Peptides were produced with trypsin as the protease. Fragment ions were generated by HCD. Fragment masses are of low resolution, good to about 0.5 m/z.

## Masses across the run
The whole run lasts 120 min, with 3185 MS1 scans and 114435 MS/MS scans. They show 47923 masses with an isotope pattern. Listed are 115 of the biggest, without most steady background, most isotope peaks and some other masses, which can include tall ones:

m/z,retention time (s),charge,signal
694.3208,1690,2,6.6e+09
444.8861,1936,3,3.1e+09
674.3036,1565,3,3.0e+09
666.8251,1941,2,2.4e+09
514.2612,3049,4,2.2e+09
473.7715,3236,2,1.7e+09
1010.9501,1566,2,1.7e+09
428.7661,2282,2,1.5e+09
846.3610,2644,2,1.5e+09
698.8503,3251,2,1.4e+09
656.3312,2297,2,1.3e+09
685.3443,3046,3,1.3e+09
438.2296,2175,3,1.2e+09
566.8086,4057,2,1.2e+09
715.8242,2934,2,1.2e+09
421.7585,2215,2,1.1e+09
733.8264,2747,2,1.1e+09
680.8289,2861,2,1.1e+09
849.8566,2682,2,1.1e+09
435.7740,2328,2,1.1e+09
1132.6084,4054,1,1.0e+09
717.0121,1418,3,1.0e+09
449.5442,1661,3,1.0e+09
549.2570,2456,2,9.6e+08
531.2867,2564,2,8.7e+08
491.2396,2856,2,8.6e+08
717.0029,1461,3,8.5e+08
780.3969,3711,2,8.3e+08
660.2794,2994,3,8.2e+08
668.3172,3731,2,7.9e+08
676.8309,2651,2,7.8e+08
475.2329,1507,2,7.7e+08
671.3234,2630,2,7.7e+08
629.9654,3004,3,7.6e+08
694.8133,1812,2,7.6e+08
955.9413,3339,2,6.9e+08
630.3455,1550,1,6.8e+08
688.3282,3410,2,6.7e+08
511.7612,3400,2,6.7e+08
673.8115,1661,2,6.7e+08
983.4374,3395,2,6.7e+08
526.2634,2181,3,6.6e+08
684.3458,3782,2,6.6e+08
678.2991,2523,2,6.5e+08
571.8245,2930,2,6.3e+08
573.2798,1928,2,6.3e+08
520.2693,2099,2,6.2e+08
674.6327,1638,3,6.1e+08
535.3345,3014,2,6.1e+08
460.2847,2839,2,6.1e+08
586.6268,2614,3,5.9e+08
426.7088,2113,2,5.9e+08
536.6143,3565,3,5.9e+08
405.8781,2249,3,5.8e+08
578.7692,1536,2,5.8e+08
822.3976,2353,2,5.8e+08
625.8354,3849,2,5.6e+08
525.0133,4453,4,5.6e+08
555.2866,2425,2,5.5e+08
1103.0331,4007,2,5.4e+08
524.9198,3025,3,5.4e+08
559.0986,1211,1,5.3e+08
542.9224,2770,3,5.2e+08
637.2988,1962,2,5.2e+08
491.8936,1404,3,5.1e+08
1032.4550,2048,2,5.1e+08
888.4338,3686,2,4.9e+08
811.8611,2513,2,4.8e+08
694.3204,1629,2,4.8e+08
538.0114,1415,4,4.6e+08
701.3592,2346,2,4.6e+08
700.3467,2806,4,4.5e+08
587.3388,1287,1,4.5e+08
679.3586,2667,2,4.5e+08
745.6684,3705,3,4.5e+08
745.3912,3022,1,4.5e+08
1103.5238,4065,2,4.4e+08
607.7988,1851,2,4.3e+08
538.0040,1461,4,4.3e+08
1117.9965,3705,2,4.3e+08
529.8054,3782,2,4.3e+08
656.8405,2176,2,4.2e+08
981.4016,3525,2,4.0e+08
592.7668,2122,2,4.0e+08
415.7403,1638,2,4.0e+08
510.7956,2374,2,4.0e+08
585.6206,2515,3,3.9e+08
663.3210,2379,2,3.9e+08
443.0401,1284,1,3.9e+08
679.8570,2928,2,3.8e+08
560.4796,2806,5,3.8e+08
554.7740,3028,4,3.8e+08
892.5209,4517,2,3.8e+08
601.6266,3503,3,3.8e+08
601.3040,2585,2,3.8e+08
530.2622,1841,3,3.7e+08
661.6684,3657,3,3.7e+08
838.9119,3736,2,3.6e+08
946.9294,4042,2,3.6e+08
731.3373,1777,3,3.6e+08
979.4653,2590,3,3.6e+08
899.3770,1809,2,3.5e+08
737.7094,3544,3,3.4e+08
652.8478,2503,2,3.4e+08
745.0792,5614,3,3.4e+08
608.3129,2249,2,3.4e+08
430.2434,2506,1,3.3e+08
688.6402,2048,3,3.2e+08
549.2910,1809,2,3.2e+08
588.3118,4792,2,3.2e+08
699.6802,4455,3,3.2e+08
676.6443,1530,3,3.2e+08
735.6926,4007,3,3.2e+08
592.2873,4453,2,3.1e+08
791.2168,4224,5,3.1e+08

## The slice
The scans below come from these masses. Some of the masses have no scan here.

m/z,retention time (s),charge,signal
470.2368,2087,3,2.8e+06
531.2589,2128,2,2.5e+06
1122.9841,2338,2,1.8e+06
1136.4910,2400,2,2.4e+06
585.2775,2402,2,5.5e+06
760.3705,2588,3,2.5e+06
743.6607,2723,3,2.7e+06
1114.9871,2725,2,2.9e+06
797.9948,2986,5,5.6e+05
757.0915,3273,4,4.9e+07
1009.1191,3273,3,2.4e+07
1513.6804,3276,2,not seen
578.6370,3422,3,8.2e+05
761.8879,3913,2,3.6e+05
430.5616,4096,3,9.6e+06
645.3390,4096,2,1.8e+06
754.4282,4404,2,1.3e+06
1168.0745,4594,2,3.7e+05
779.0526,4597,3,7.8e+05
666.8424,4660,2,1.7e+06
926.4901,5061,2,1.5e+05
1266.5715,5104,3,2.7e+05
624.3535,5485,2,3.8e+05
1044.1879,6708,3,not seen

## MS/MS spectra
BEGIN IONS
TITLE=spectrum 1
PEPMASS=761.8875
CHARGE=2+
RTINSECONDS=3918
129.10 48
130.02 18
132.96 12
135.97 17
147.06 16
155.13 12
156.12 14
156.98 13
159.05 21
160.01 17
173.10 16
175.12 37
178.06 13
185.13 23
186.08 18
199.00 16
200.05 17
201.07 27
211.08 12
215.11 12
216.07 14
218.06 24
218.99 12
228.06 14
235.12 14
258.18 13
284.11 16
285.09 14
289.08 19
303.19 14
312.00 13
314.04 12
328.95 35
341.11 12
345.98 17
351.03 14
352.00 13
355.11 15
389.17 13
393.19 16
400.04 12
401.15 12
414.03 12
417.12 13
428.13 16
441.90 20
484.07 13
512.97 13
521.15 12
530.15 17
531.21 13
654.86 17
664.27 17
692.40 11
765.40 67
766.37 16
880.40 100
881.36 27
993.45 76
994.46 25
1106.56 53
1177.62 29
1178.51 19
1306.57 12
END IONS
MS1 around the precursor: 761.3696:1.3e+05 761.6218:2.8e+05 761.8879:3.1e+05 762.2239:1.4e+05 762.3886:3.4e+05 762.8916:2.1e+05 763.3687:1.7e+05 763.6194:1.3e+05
Fragment matches:
175.12: y1
664.27: y6
765.40: y7
880.40: y8
993.45: y9
1106.56: y10
1177.62: y11
218.06: b2
345.98: b3
417.12: b4
530.15: b5
200.05: b2-H2O
328.95: b3-NH3
400.04: b4-NH3
389.17: a4
766.37: y7 13C
881.36: y8 13C
994.46: y9 13C
1178.51: y11 13C
Candidate: GC(cam)QALLDTGTAFLR
Conf.: 0.99

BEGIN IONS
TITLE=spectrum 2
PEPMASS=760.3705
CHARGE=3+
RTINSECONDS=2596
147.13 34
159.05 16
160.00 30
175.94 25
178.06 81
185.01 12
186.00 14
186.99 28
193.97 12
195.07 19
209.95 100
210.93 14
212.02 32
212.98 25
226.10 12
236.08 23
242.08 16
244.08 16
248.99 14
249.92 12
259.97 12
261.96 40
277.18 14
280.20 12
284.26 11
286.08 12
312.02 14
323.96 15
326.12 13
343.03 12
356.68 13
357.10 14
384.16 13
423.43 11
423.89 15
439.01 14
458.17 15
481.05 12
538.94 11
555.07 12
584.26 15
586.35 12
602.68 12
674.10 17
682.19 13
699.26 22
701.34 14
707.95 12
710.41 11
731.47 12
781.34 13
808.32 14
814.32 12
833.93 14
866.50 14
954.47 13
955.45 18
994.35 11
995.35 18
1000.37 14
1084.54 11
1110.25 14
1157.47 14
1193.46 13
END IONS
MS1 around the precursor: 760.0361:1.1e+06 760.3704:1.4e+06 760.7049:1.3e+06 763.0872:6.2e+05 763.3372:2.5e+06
Fragment matches:
147.13: y1
244.08: y2
954.47: y8
682.19: y13²⁺
1084.54: b11
586.35: b12²⁺
226.10: y2-H2O
195.07: b2-H2O
185.01: a2
Candidate: DPSC(cam)GQEAAAPSGPQLQVLEPK
Conf.: 0.35

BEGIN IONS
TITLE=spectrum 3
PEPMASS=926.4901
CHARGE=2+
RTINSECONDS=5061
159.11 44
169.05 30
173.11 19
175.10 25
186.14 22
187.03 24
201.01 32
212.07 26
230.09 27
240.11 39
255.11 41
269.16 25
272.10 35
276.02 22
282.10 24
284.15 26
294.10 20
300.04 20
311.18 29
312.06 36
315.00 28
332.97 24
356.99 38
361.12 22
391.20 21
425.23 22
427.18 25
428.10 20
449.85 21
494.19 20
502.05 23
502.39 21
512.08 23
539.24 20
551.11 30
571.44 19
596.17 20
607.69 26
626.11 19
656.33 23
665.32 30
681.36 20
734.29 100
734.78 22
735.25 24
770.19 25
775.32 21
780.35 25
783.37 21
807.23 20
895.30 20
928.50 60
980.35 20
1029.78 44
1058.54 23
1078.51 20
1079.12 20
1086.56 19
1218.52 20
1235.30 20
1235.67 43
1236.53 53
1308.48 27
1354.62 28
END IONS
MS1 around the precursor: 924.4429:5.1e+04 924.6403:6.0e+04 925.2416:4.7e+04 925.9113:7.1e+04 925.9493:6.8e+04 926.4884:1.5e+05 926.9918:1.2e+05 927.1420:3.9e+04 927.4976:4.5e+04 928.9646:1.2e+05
Fragment matches:
276.02: y2
502.05: y4
928.50: y8
1235.67: y11
187.03: b2
300.04: b3
356.99: b4
169.05: b2-H2O
282.10: b3-H2O
159.11: a2
272.10: a3
Candidate: ADIGFLPPLPTLDPEEK
Conf.: 0.65

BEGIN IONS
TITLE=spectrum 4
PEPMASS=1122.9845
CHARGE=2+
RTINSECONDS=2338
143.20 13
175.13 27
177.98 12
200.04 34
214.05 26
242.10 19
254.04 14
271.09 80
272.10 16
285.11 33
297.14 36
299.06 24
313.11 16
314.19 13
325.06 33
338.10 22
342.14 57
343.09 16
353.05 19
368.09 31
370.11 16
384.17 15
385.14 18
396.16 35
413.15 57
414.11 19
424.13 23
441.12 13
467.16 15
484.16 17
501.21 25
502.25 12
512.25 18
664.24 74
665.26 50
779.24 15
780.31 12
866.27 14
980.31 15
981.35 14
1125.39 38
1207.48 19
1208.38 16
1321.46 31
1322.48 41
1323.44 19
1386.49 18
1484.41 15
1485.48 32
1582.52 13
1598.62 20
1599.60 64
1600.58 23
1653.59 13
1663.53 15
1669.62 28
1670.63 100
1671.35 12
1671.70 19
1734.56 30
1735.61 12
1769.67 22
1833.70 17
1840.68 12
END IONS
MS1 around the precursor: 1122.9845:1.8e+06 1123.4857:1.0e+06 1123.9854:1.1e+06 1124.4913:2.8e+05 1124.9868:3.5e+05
Fragment matches:
175.13: y1
338.10: y2
501.21: y3
664.24: y4
779.24: y5
866.27: y6
980.31: y7
143.20: b2
271.09: b3
342.14: b4
413.15: b5
512.25: b6
254.04: b3-NH3
325.06: b4-NH3
396.16: b5-NH3
385.14: a5
484.16: y3-NH3 or a6
414.11: b5 13C
Candidate: AAQAAVANYNM(ox)GSNSDYYYR
Conf.: 0.99

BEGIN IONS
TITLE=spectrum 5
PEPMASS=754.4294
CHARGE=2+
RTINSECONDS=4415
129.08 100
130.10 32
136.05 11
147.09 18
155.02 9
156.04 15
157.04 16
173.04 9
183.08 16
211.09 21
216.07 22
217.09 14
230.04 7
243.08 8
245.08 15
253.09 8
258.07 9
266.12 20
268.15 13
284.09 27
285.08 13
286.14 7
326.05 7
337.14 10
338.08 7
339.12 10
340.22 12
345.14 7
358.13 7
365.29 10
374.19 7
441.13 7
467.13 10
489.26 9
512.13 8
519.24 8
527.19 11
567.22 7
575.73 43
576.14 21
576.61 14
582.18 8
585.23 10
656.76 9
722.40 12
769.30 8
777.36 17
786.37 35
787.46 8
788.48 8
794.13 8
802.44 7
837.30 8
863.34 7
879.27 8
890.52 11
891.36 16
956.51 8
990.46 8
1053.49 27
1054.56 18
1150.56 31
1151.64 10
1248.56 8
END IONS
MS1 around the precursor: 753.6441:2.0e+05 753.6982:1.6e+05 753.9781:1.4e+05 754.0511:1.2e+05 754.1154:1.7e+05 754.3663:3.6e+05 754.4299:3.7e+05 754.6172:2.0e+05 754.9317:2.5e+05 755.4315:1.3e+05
Fragment matches:
147.09: y1
374.19: y3
489.26: y4
786.37: y7
956.51: y9
1053.49: y10
527.19: y10²⁺
1150.56: y11
575.73: y11²⁺
211.09: b2
358.13: b3
722.40: b7
1248.56: b12
129.08: y1-H2O
243.08: y2-NH3
769.30: y7-NH3
441.13: y8-H2O²⁺
340.22: b3-H2O
802.44: b8-NH3
183.08: a2
787.46: y7 13C
1054.56: y10 13C
1151.64: y11 13C
Candidate: LPFPPGLPTVDNIK
Conf.: 0.99

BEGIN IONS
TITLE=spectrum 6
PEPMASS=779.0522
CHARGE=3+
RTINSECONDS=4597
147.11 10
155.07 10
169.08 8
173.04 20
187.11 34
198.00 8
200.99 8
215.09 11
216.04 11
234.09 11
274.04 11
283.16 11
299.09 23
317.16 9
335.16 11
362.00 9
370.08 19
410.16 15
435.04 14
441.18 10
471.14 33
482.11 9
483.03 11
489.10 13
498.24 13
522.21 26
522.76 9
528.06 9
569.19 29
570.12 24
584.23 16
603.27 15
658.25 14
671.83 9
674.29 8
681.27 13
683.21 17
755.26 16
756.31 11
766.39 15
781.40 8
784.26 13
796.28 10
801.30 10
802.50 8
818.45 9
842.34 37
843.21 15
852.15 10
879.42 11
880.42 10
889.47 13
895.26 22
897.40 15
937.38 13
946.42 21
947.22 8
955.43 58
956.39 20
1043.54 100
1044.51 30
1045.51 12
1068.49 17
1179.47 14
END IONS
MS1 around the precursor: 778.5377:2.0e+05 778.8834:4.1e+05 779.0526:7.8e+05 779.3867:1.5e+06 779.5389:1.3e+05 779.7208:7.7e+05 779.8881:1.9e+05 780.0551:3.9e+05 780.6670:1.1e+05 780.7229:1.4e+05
Fragment matches:
147.11: y1
603.27: y5
674.29: y6
889.47: y8
946.42: y9
1043.54: y10
522.76: y10²⁺
215.09: b2
796.28: b6
895.26: b7
1179.47: b10
198.00: b2-NH3
187.11: a2
1044.51: y10 13C
Candidate: DVFC(cam)C(cam)NVGNLLPGSQAELTLK
Conf.: 0.99

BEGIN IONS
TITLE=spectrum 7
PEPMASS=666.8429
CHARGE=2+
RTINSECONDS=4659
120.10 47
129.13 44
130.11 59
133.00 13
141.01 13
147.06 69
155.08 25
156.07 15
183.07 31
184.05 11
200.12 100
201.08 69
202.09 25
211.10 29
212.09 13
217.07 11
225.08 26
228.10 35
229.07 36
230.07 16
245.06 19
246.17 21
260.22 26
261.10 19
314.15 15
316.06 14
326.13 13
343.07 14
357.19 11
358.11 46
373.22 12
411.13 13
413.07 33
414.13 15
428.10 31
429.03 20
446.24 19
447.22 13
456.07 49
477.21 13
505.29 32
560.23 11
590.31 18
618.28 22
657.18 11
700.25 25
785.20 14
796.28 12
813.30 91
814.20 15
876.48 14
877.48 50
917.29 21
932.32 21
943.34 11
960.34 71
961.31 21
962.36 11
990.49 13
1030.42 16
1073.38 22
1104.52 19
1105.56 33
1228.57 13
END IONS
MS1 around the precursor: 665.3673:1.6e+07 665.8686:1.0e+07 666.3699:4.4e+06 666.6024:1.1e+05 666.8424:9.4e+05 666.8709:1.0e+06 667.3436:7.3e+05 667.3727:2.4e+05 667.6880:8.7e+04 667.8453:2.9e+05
Fragment matches:
147.06: y1
260.22: y2
373.22: y3
877.48: y7
456.07: b3
700.25: b5
813.30: b6
960.34: b7
1073.38: b8
129.13: y1-H2O
428.10: a3
932.32: a7
120.10: imm(F)
814.20: b6 13C
961.31: b7 13C
Candidate: (carb)-C(cam)DHPFLFLIK
Conf.: 0.65

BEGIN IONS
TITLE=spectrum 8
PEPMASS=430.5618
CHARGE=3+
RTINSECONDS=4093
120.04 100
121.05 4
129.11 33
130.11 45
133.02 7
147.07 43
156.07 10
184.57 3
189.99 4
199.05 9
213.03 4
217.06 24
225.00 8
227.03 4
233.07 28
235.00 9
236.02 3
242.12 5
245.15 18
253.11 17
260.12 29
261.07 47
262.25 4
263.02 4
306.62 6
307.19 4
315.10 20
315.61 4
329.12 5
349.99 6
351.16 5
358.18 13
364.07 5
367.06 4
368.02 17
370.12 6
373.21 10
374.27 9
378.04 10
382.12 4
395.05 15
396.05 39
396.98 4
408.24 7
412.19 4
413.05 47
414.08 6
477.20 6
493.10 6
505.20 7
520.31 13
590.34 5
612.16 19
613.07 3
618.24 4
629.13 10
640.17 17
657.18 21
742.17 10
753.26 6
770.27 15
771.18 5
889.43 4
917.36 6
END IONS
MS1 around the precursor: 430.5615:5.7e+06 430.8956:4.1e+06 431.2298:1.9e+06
Fragment matches:
147.07: y1
260.12: y2
373.21: y3
520.31: y4
261.07: y4²⁺
413.05: b3
657.18: b5
329.12: b5²⁺
770.27: b6
917.36: b7
129.11: y1-H2O
242.12: y2-H2O
395.05: b3-H2O
133.02: a1
120.04: imm(F)
414.08: b3 13C
771.18: b6 13C
Candidate: C(cam)DHPFLFLIK
Conf.: 0.99

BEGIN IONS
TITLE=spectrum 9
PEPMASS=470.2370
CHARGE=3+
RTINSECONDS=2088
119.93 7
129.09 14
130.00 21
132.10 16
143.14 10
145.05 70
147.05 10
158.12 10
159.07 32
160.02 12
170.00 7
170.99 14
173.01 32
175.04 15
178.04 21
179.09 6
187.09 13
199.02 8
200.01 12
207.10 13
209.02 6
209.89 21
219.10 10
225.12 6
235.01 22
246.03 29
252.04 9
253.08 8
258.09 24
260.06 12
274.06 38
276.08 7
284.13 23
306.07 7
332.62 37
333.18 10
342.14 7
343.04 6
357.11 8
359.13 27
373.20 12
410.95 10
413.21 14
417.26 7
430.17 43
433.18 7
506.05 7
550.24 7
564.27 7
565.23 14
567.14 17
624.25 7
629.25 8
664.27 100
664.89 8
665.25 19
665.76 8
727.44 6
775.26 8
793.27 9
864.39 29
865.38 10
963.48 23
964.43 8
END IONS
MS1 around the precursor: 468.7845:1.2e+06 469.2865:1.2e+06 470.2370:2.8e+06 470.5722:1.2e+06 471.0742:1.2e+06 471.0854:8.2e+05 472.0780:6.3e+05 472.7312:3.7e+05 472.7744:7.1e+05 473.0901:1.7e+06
Fragment matches:
175.04: y1
359.13: y3
430.17: y4
567.14: y5
284.13: y5²⁺
664.27: y6
332.62: y6²⁺
793.27: y7
864.39: y8
433.18: y8²⁺
963.48: y9
173.01: b2
260.06: b3
373.20: b7²⁺
342.14: y3-NH3
550.24: y5-NH3
565.23: b11-H2O²⁺
145.05: a2
159.07: imm(W)
865.38: y8 13C
964.43: y9 13C
Candidate: TASWVAEPHAPSR
Conf.: 0.99

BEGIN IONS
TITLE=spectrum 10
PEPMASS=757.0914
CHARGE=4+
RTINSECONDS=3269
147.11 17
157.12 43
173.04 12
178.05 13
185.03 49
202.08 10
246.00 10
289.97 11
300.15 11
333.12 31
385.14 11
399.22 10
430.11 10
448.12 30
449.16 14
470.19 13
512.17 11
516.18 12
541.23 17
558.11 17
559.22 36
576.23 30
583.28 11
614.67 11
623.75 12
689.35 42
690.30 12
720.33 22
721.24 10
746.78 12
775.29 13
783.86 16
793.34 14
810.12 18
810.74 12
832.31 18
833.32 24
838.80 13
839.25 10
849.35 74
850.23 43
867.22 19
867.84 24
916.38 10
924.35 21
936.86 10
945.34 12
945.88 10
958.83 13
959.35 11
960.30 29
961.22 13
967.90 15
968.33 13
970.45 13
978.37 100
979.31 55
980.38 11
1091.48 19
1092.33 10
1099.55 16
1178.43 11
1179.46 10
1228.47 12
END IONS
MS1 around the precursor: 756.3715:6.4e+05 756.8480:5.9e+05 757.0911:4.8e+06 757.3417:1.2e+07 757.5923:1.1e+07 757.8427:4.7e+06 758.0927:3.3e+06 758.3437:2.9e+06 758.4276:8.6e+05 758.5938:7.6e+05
Fragment matches:
147.11: y1
333.12: y3
448.12: y4
576.23: y5
689.35: y6
849.35: y7
978.37: y8
1091.48: y9
1178.43: y10
185.03: b2
512.17: b5
583.28: b6
720.33: b7
970.45: b9
1099.55: b10
1228.47: b11
775.29: b13²⁺
867.84: b15²⁺
924.35: b16²⁺
967.90: b17²⁺
430.11: y4-H2O
832.31: y7-NH3
157.12: a2
559.22: y5-NH3 or b14³⁺
838.80: b14²⁺ or y21³⁺
690.30: y6 13C
721.24: b7 13C
850.23: y7 13C
979.31: y8 13C
1092.33: y9 13C
1179.46: y10 13C
Candidate: LALDVAHIHEEC(cam)C(cam)QGNSLEC(cam)LQDGEK
Conf.: 0.99

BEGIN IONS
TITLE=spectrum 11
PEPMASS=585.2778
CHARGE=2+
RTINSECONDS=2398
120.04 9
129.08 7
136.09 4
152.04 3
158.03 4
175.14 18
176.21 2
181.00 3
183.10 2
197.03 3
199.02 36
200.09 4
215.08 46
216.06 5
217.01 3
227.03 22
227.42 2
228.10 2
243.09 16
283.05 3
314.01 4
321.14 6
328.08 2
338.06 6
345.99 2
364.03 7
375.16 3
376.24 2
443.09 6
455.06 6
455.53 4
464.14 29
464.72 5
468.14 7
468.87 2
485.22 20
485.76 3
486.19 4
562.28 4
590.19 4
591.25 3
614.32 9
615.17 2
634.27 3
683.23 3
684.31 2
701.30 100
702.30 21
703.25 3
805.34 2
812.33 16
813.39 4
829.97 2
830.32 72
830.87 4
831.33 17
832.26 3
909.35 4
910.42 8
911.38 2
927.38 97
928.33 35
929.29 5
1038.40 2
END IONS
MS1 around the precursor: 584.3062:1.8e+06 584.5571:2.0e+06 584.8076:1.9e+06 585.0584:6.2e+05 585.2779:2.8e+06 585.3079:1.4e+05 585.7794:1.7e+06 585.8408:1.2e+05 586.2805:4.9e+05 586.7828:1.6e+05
Fragment matches:
175.14: y1
338.06: y2
485.22: y3
614.32: y4
701.30: y5
830.32: y6
927.38: y7
464.14: y7²⁺
243.09: b2
158.03: y1-NH3
321.14: y2-NH3
468.14: y3-NH3
683.23: y5-H2O
812.33: y6-H2O
909.35: y7-H2O
910.42: y7-NH3
1038.40: y8-H2O
215.08: a2
120.04: imm(F)
136.09: imm(Y)
615.17: y4 13C
702.30: y5 13C
911.38: y7-NH3 13C
928.33: y7 13C
Candidate: LEPESEFYR
Conf.: 0.99

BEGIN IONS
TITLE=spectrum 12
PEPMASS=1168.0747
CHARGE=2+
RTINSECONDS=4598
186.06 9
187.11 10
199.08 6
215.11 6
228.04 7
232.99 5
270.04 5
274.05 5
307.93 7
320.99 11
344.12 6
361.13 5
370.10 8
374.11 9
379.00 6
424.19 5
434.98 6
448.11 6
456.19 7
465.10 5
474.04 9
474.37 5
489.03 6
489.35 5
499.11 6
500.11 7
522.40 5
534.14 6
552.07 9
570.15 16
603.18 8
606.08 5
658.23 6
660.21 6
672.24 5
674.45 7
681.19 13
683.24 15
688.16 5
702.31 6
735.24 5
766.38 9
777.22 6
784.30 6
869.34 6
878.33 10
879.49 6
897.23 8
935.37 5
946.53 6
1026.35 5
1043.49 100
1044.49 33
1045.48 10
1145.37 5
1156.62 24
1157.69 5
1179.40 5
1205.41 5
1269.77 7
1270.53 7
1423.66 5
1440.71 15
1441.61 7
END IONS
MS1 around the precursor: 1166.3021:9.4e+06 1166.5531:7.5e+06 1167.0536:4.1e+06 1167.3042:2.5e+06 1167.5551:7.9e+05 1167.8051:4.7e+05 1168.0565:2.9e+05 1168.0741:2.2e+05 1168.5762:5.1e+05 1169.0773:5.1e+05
Same neutral mass as scan 6, at another charge and at about the same time. Shared peaks include scan 6's b2, b10, y5, y6, y9 and y10.
Fragment matches:
361.13: y3
474.04: y4
603.18: y5
674.45: y6
946.53: y9
1043.49: y10
1156.62: y11
1269.77: y12
1440.71: y14
215.11: b2
1179.40: b10
456.19: y4-H2O
784.30: y7-H2O
683.24: y13-H2O²⁺
1423.66: y14-NH3
878.33: b7-NH3
935.37: b8-NH3
187.11: a2
879.49: b7-NH3 13C
1044.49: y10 13C
1157.69: y11 13C
1441.61: y14 13C
Candidate: DVFC(cam)C(cam)NVGNLLPGSQAELTLK
Conf.: 0.99

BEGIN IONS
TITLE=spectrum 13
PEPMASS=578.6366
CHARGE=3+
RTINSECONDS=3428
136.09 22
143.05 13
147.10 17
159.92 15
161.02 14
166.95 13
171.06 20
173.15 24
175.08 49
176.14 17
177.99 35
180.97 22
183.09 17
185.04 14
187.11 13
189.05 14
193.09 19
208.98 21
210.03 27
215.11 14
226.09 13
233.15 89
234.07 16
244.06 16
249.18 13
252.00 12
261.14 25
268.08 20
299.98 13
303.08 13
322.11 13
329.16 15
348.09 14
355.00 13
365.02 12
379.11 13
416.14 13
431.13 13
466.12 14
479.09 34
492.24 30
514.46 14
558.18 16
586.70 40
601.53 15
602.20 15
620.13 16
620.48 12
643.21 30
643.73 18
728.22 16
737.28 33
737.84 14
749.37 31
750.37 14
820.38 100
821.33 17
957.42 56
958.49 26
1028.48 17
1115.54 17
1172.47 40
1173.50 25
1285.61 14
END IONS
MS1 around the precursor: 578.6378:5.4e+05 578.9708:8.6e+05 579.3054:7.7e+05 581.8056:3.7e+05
Fragment matches:
175.08: y1
322.11: y2
379.11: y3
492.24: y4
749.37: y6
820.38: y7
957.42: y8
479.09: y8²⁺
1028.48: y9
1115.54: y10
1172.47: y11
586.70: y11²⁺
1285.61: y12
643.21: y12²⁺
737.28: y14²⁺
261.14: b2
348.09: b3
431.13: b4-H2O
233.15: a2
558.18: y10²⁺ or b11²⁺
750.37: y6 13C
821.33: y7 13C
958.49: y8 13C
1173.50: y11 13C
Candidate: LFSTLGSAHAEQLGFR
Conf.: 0.99

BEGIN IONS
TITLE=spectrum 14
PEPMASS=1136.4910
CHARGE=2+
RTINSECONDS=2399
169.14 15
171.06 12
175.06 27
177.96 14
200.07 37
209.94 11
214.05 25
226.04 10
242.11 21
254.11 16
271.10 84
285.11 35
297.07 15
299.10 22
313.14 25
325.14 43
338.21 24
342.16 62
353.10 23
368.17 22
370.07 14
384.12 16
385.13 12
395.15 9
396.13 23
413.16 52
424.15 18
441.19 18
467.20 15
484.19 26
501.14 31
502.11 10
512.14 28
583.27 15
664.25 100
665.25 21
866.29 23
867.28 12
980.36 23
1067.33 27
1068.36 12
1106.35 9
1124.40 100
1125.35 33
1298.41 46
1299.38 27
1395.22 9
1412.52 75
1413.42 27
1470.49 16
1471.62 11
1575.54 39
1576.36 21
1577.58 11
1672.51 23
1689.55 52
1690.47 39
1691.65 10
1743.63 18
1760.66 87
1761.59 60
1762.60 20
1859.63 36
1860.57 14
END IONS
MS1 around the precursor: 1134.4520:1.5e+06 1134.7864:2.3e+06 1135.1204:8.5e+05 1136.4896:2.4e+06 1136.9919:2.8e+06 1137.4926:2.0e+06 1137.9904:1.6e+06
Fragment matches: none made
Candidate: unknown

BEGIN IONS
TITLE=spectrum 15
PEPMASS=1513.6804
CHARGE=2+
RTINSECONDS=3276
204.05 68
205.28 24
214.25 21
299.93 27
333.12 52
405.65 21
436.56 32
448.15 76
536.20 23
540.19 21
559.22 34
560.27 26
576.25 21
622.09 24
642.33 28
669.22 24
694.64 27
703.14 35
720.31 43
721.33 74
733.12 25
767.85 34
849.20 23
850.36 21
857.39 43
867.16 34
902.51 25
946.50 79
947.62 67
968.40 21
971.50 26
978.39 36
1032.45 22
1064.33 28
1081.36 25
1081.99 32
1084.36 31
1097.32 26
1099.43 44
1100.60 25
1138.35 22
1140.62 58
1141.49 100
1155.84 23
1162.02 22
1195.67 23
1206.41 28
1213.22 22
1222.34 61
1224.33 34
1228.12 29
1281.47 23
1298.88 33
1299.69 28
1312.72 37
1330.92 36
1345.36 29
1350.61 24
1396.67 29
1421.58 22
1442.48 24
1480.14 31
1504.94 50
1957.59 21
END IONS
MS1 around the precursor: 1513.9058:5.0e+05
Fragment matches:
333.12: y3
448.15: y4
576.25: y5
849.20: y7
978.39: y8
1222.34: y20²⁺
1421.58: y24²⁺
720.31: b7
1099.43: b10
559.22: y5-NH3
1504.94: precursor-NH3²⁺
1100.60: b10 13C
Candidate: LALDVAHIHEEC(cam)C(cam)QGNSLEC(cam)LQDGEK with an M+1 precursor
Conf.: 0.75
Could also be: LALDVAHIHEEC(cam)C(cam)QGN(deam)SLEC(cam)LQDGEK [0.10]

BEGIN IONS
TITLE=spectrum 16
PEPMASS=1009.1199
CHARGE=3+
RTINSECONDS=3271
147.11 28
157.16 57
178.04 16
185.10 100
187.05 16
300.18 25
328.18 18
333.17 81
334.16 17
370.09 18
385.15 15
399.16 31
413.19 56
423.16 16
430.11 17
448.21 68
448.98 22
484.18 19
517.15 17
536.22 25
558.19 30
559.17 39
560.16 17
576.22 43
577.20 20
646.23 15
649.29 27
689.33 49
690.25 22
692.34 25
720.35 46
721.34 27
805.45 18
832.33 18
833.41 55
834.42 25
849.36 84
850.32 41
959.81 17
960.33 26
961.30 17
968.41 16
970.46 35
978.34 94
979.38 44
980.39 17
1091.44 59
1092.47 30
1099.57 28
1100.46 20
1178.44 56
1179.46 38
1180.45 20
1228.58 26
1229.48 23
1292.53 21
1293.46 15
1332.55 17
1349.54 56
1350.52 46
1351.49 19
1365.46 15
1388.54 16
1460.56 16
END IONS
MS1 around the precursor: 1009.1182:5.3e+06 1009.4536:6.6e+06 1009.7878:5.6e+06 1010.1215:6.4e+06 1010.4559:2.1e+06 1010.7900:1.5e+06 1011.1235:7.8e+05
Same neutral mass as scan 10, in a different charge state and at about the same time. Shared peaks include that scan's y3, y4, y5, y6, y7, y8, y9 and y10.
Fragment matches:
147.11: y1
333.17: y3
448.21: y4
576.22: y5
689.33: y6
849.36: y7
978.34: y8
1091.44: y9
1178.44: y10
1292.53: y11
1349.54: y12
185.10: b2
413.19: b4
720.35: b7
833.41: b8
970.46: b9
1099.57: b10
1228.58: b11
1388.54: b12
517.15: b13³⁺
968.41: b17²⁺
430.11: y4-H2O
558.19: y5-H2O
832.33: y7-NH3
1332.55: y12-NH3
1460.56: y13-NH3
157.16: a2
692.34: a7
805.45: a8
960.33: y8-H2O or b25³⁺
577.20: y5 13C
690.25: y6 13C
721.34: b7 13C
834.42: b8 13C
850.32: y7 13C
979.38: y8 13C
1092.47: y9 13C
1100.46: b10 13C
1179.46: y10 13C
1229.48: b11 13C
1293.46: y11 13C
1350.52: y12 13C
Candidate: LALDVAHIHEEC(cam)C(cam)QGNSLEC(cam)LQDGEK
Conf.: 0.99

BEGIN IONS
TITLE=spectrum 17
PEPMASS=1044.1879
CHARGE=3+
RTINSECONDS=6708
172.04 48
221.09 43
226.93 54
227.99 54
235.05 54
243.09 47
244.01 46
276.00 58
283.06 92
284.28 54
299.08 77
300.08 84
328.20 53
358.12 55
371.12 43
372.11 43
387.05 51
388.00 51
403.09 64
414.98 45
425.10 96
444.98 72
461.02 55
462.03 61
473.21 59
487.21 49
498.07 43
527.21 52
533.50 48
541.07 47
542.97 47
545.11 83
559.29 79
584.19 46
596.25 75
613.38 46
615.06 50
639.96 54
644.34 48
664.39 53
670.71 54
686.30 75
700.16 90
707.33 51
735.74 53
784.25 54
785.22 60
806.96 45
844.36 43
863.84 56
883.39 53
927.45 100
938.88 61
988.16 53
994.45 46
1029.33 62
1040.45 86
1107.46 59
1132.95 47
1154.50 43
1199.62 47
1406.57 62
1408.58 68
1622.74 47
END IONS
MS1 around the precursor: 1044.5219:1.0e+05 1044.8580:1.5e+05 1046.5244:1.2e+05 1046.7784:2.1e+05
Fragment matches: none made
Candidate: unassigned

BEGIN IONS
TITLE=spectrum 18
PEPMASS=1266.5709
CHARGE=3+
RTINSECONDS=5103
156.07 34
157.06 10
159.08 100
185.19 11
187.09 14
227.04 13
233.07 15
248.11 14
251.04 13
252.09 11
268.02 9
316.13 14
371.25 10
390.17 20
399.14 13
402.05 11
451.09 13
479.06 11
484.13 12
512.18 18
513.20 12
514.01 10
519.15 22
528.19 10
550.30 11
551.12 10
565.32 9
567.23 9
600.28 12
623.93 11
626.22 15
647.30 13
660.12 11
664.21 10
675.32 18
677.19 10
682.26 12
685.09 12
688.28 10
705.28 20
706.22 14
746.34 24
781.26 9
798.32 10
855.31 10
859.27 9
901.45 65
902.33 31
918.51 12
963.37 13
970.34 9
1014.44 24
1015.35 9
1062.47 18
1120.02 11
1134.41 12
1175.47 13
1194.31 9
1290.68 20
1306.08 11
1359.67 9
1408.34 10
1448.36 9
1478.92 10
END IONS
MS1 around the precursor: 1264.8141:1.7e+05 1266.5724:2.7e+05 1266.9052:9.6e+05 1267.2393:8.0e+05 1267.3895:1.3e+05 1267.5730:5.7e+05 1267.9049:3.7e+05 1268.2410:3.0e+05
Fragment matches:
156.07: y1
227.04: y2
390.17: y3
519.15: y4
705.28: y5
901.45: y7
1014.44: y8
565.32: y9²⁺
600.28: b6
1359.67: b13-NH3
159.08: imm(W)
902.33: y7 13C
1015.35: y8 13C
Candidate: GAWPSTLLSVQHVIDC(cam)GDAGSC(cam)EGGNDLPVWEYAH
Conf.: 0.90

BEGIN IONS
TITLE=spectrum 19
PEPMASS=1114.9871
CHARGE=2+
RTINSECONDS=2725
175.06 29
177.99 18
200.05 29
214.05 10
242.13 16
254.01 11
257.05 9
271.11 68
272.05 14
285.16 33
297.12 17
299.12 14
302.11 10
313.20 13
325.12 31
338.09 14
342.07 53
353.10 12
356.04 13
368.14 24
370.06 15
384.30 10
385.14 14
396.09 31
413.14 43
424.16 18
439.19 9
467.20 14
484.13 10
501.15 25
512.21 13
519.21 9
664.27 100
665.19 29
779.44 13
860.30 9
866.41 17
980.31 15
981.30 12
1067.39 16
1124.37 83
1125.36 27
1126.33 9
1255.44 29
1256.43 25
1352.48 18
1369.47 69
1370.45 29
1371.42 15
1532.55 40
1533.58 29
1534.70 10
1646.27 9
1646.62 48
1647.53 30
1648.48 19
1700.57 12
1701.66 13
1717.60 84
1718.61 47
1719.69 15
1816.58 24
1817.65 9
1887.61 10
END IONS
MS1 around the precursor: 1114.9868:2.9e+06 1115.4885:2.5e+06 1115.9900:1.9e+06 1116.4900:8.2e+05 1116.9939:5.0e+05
Relative to scan 4, this peptide measures about 15.99 Da lighter. Shared peaks include that scan's b6, y1, y2, y3, y4, y5, y6 and y7.
Fragment matches:
175.06: y1
338.09: y2
501.15: y3
664.27: y4
779.44: y5
866.41: y6
980.31: y7
1067.39: y8
1124.37: y9
1255.44: y10
1369.47: y11
1532.55: y12
1646.62: y13
1717.60: y14
1816.58: y15
1887.61: y16
271.11: b3
342.07: b4
413.14: b5
512.21: b6
860.30: b9
1352.48: y11-NH3
1700.57: y14-NH3
254.01: b3-NH3
325.12: b4-NH3
396.09: b5-NH3
385.14: a5
484.13: y3-NH3 or a6
665.19: y4 13C
1125.36: y9 13C
1256.43: y10 13C
1370.45: y11 13C
1533.58: y12 13C
1647.53: y13 13C
1701.66: y14-NH3 13C
1718.61: y14 13C
1817.65: y15 13C
Candidate: AAQAAVANYNMGSNSDYYYR
Conf.: 0.99

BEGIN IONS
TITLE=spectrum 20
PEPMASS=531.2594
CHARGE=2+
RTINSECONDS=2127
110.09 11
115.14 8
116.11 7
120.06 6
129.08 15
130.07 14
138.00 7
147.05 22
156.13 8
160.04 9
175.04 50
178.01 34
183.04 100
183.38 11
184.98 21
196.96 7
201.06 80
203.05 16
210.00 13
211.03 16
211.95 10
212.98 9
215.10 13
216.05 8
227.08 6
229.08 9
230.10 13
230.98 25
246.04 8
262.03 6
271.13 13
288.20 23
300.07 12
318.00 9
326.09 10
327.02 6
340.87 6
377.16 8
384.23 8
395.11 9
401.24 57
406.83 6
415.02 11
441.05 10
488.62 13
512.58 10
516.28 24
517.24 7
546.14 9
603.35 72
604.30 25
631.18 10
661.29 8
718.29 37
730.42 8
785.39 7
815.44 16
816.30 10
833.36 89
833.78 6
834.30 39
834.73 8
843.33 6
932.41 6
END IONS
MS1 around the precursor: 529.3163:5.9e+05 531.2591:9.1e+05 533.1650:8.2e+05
Fragment matches:
175.04: y1
288.20: y2
401.24: y3
516.28: y4
603.35: y5
718.29: y6
833.36: y7
932.41: y8
229.08: b2
546.14: b5
661.29: b6
271.13: y2-NH3
384.23: y3-NH3
211.03: b2-H2O
326.09: b3-H2O
441.05: b4-H2O
201.06: a2
517.24: y4 13C
604.30: y5 13C
Candidate: EVDDSDLIR
Conf.: 0.99

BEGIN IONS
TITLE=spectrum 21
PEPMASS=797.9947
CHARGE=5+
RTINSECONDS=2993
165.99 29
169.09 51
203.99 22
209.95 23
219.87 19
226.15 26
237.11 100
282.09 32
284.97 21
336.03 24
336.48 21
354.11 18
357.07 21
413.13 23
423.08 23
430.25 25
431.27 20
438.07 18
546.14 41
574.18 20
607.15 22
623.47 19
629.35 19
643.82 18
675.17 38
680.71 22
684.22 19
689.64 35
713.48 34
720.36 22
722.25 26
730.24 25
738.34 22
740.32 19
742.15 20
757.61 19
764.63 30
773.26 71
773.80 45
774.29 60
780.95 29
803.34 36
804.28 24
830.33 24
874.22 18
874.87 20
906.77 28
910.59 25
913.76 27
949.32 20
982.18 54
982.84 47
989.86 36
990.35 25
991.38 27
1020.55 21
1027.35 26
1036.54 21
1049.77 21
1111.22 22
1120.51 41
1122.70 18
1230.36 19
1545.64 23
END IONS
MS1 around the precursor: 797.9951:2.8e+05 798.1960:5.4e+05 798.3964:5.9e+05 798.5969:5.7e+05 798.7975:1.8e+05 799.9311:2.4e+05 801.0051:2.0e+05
Fragment matches:
546.14: y5
675.17: y6
803.34: y7
874.22: y8
689.64: y13²⁺
1545.64: y15
773.26: y15²⁺
237.11: b2
336.03: b3
169.09: b3²⁺
423.08: b4
738.34: b7
413.13: y4-H2O
804.28: y7 13C
Candidate: VHVSEEGAEPEAM(cam)LEVLGPKPALPAGTEDTAKEDAANR
Conf.: 0.15
Could also be: VHVSEEGAEPEAMLE(cam)VLGPKPALPAGTEDTAKEDAANR [0.10]

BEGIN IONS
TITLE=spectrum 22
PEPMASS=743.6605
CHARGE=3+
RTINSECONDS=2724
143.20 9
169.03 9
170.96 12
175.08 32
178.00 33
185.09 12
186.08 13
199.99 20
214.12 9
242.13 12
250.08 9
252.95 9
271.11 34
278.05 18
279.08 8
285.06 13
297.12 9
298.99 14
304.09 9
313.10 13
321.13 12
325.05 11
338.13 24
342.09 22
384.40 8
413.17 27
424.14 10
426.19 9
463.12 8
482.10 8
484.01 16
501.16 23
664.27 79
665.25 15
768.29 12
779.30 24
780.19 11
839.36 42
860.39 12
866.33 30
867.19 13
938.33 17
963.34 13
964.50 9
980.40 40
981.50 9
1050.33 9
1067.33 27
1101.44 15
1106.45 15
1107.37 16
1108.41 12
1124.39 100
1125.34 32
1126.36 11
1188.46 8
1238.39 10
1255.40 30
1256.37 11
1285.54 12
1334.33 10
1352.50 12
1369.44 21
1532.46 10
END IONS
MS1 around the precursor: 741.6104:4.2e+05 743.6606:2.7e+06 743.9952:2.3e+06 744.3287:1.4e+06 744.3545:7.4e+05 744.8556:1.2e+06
The same neutral mass as scan 19, at another charge and at about the same time. Shared peaks include scan 19's y5, y6, y7, y8, y9, y10, y11 and y12.
Fragment matches:
175.08: y1
338.13: y2
501.16: y3
664.27: y4
779.30: y5
866.33: y6
980.40: y7
1067.33: y8
1124.39: y9
1255.40: y10
1369.44: y11
1532.46: y12
271.11: b3
342.09: b4
413.17: b5
860.39: b9
321.13: y2-NH3
963.34: y7-NH3
1050.33: y8-NH3
1106.45: y9-H2O
1107.37: y9-NH3
1238.39: y10-NH3
1352.50: y11-NH3
325.05: b4-NH3
665.25: y4 13C
780.19: y5 13C
867.19: y6 13C
964.50: y7-NH3 13C
981.50: y7 13C
1108.41: y9-NH3 13C
1125.34: y9 13C
1256.37: y10 13C
Candidate: AAQAAVANYNMGSNSDYYYR
Conf.: 0.99

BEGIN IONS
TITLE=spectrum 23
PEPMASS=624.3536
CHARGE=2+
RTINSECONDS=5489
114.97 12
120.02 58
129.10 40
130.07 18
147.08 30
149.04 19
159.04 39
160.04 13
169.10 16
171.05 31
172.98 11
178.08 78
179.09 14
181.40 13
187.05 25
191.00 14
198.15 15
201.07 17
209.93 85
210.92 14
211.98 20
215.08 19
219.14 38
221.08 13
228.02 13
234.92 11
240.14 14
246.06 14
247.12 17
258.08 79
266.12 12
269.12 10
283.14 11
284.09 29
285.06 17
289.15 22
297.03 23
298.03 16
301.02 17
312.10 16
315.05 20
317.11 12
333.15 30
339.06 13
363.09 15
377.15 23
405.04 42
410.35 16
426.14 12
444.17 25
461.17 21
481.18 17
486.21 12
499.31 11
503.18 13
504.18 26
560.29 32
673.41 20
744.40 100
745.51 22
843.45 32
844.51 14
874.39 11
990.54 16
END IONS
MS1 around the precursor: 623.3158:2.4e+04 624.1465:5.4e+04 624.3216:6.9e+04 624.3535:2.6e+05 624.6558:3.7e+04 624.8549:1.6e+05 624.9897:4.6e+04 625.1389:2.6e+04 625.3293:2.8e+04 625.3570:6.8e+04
Fragment matches:
147.08: y1
246.06: y2
333.15: y3
461.17: y4
560.29: y5
673.41: y6
744.40: y7
843.45: y8
990.54: y9
159.04: b1
258.08: b2
405.04: b3
504.18: b4
129.10: y1-H2O
444.17: y4-NH3
486.21: b4-H2O
377.15: a3
120.02: imm(F)
745.51: y7 13C
844.51: y8 13C
Candidate: (carb)-DVFVAIVQSVK
Conf.: 0.90

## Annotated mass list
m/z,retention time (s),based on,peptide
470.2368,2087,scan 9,TASWVAEPHAPSR
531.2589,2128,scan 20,EVDDSDLIR
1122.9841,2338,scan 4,AAQAAVANYNM(ox)GSNSDYYYR
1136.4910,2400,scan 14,unknown
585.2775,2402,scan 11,LEPESEFYR
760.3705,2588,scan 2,DPSC(cam)GQEAAAPSGPQLQVLEPK (only a guess)
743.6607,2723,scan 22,AAQAAVANYNMGSNSDYYYR
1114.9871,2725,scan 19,AAQAAVANYNMGSNSDYYYR
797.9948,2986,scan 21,VHVSEEGAEPEAM(cam)LEVLGPKPALPAGTEDTAKEDAANR (only a guess)
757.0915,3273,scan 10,LALDVAHIHEEC(cam)C(cam)QGNSLEC(cam)LQDGEK
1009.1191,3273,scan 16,LALDVAHIHEEC(cam)C(cam)QGNSLEC(cam)LQDGEK
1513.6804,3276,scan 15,LALDVAHIHEEC(cam)C(cam)QGNSLEC(cam)LQDGEK with an M+1 precursor (uncertain)
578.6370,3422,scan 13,LFSTLGSAHAEQLGFR
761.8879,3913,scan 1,GC(cam)QALLDTGTAFLR
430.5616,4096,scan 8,C(cam)DHPFLFLIK
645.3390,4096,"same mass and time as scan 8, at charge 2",C(cam)DHPFLFLIK
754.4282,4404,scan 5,LPFPPGLPTVDNIK
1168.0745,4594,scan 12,DVFC(cam)C(cam)NVGNLLPGSQAELTLK
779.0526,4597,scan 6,DVFC(cam)C(cam)NVGNLLPGSQAELTLK
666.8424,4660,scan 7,(carb)-C(cam)DHPFLFLIK (uncertain)
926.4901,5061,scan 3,ADIGFLPPLPTLDPEEK (uncertain)
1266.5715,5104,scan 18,GAWPSTLLSVQHVIDC(cam)GDAGSC(cam)EGGNDLPVWEYAH
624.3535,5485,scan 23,(carb)-DVFVAIVQSVK
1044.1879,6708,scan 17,unknown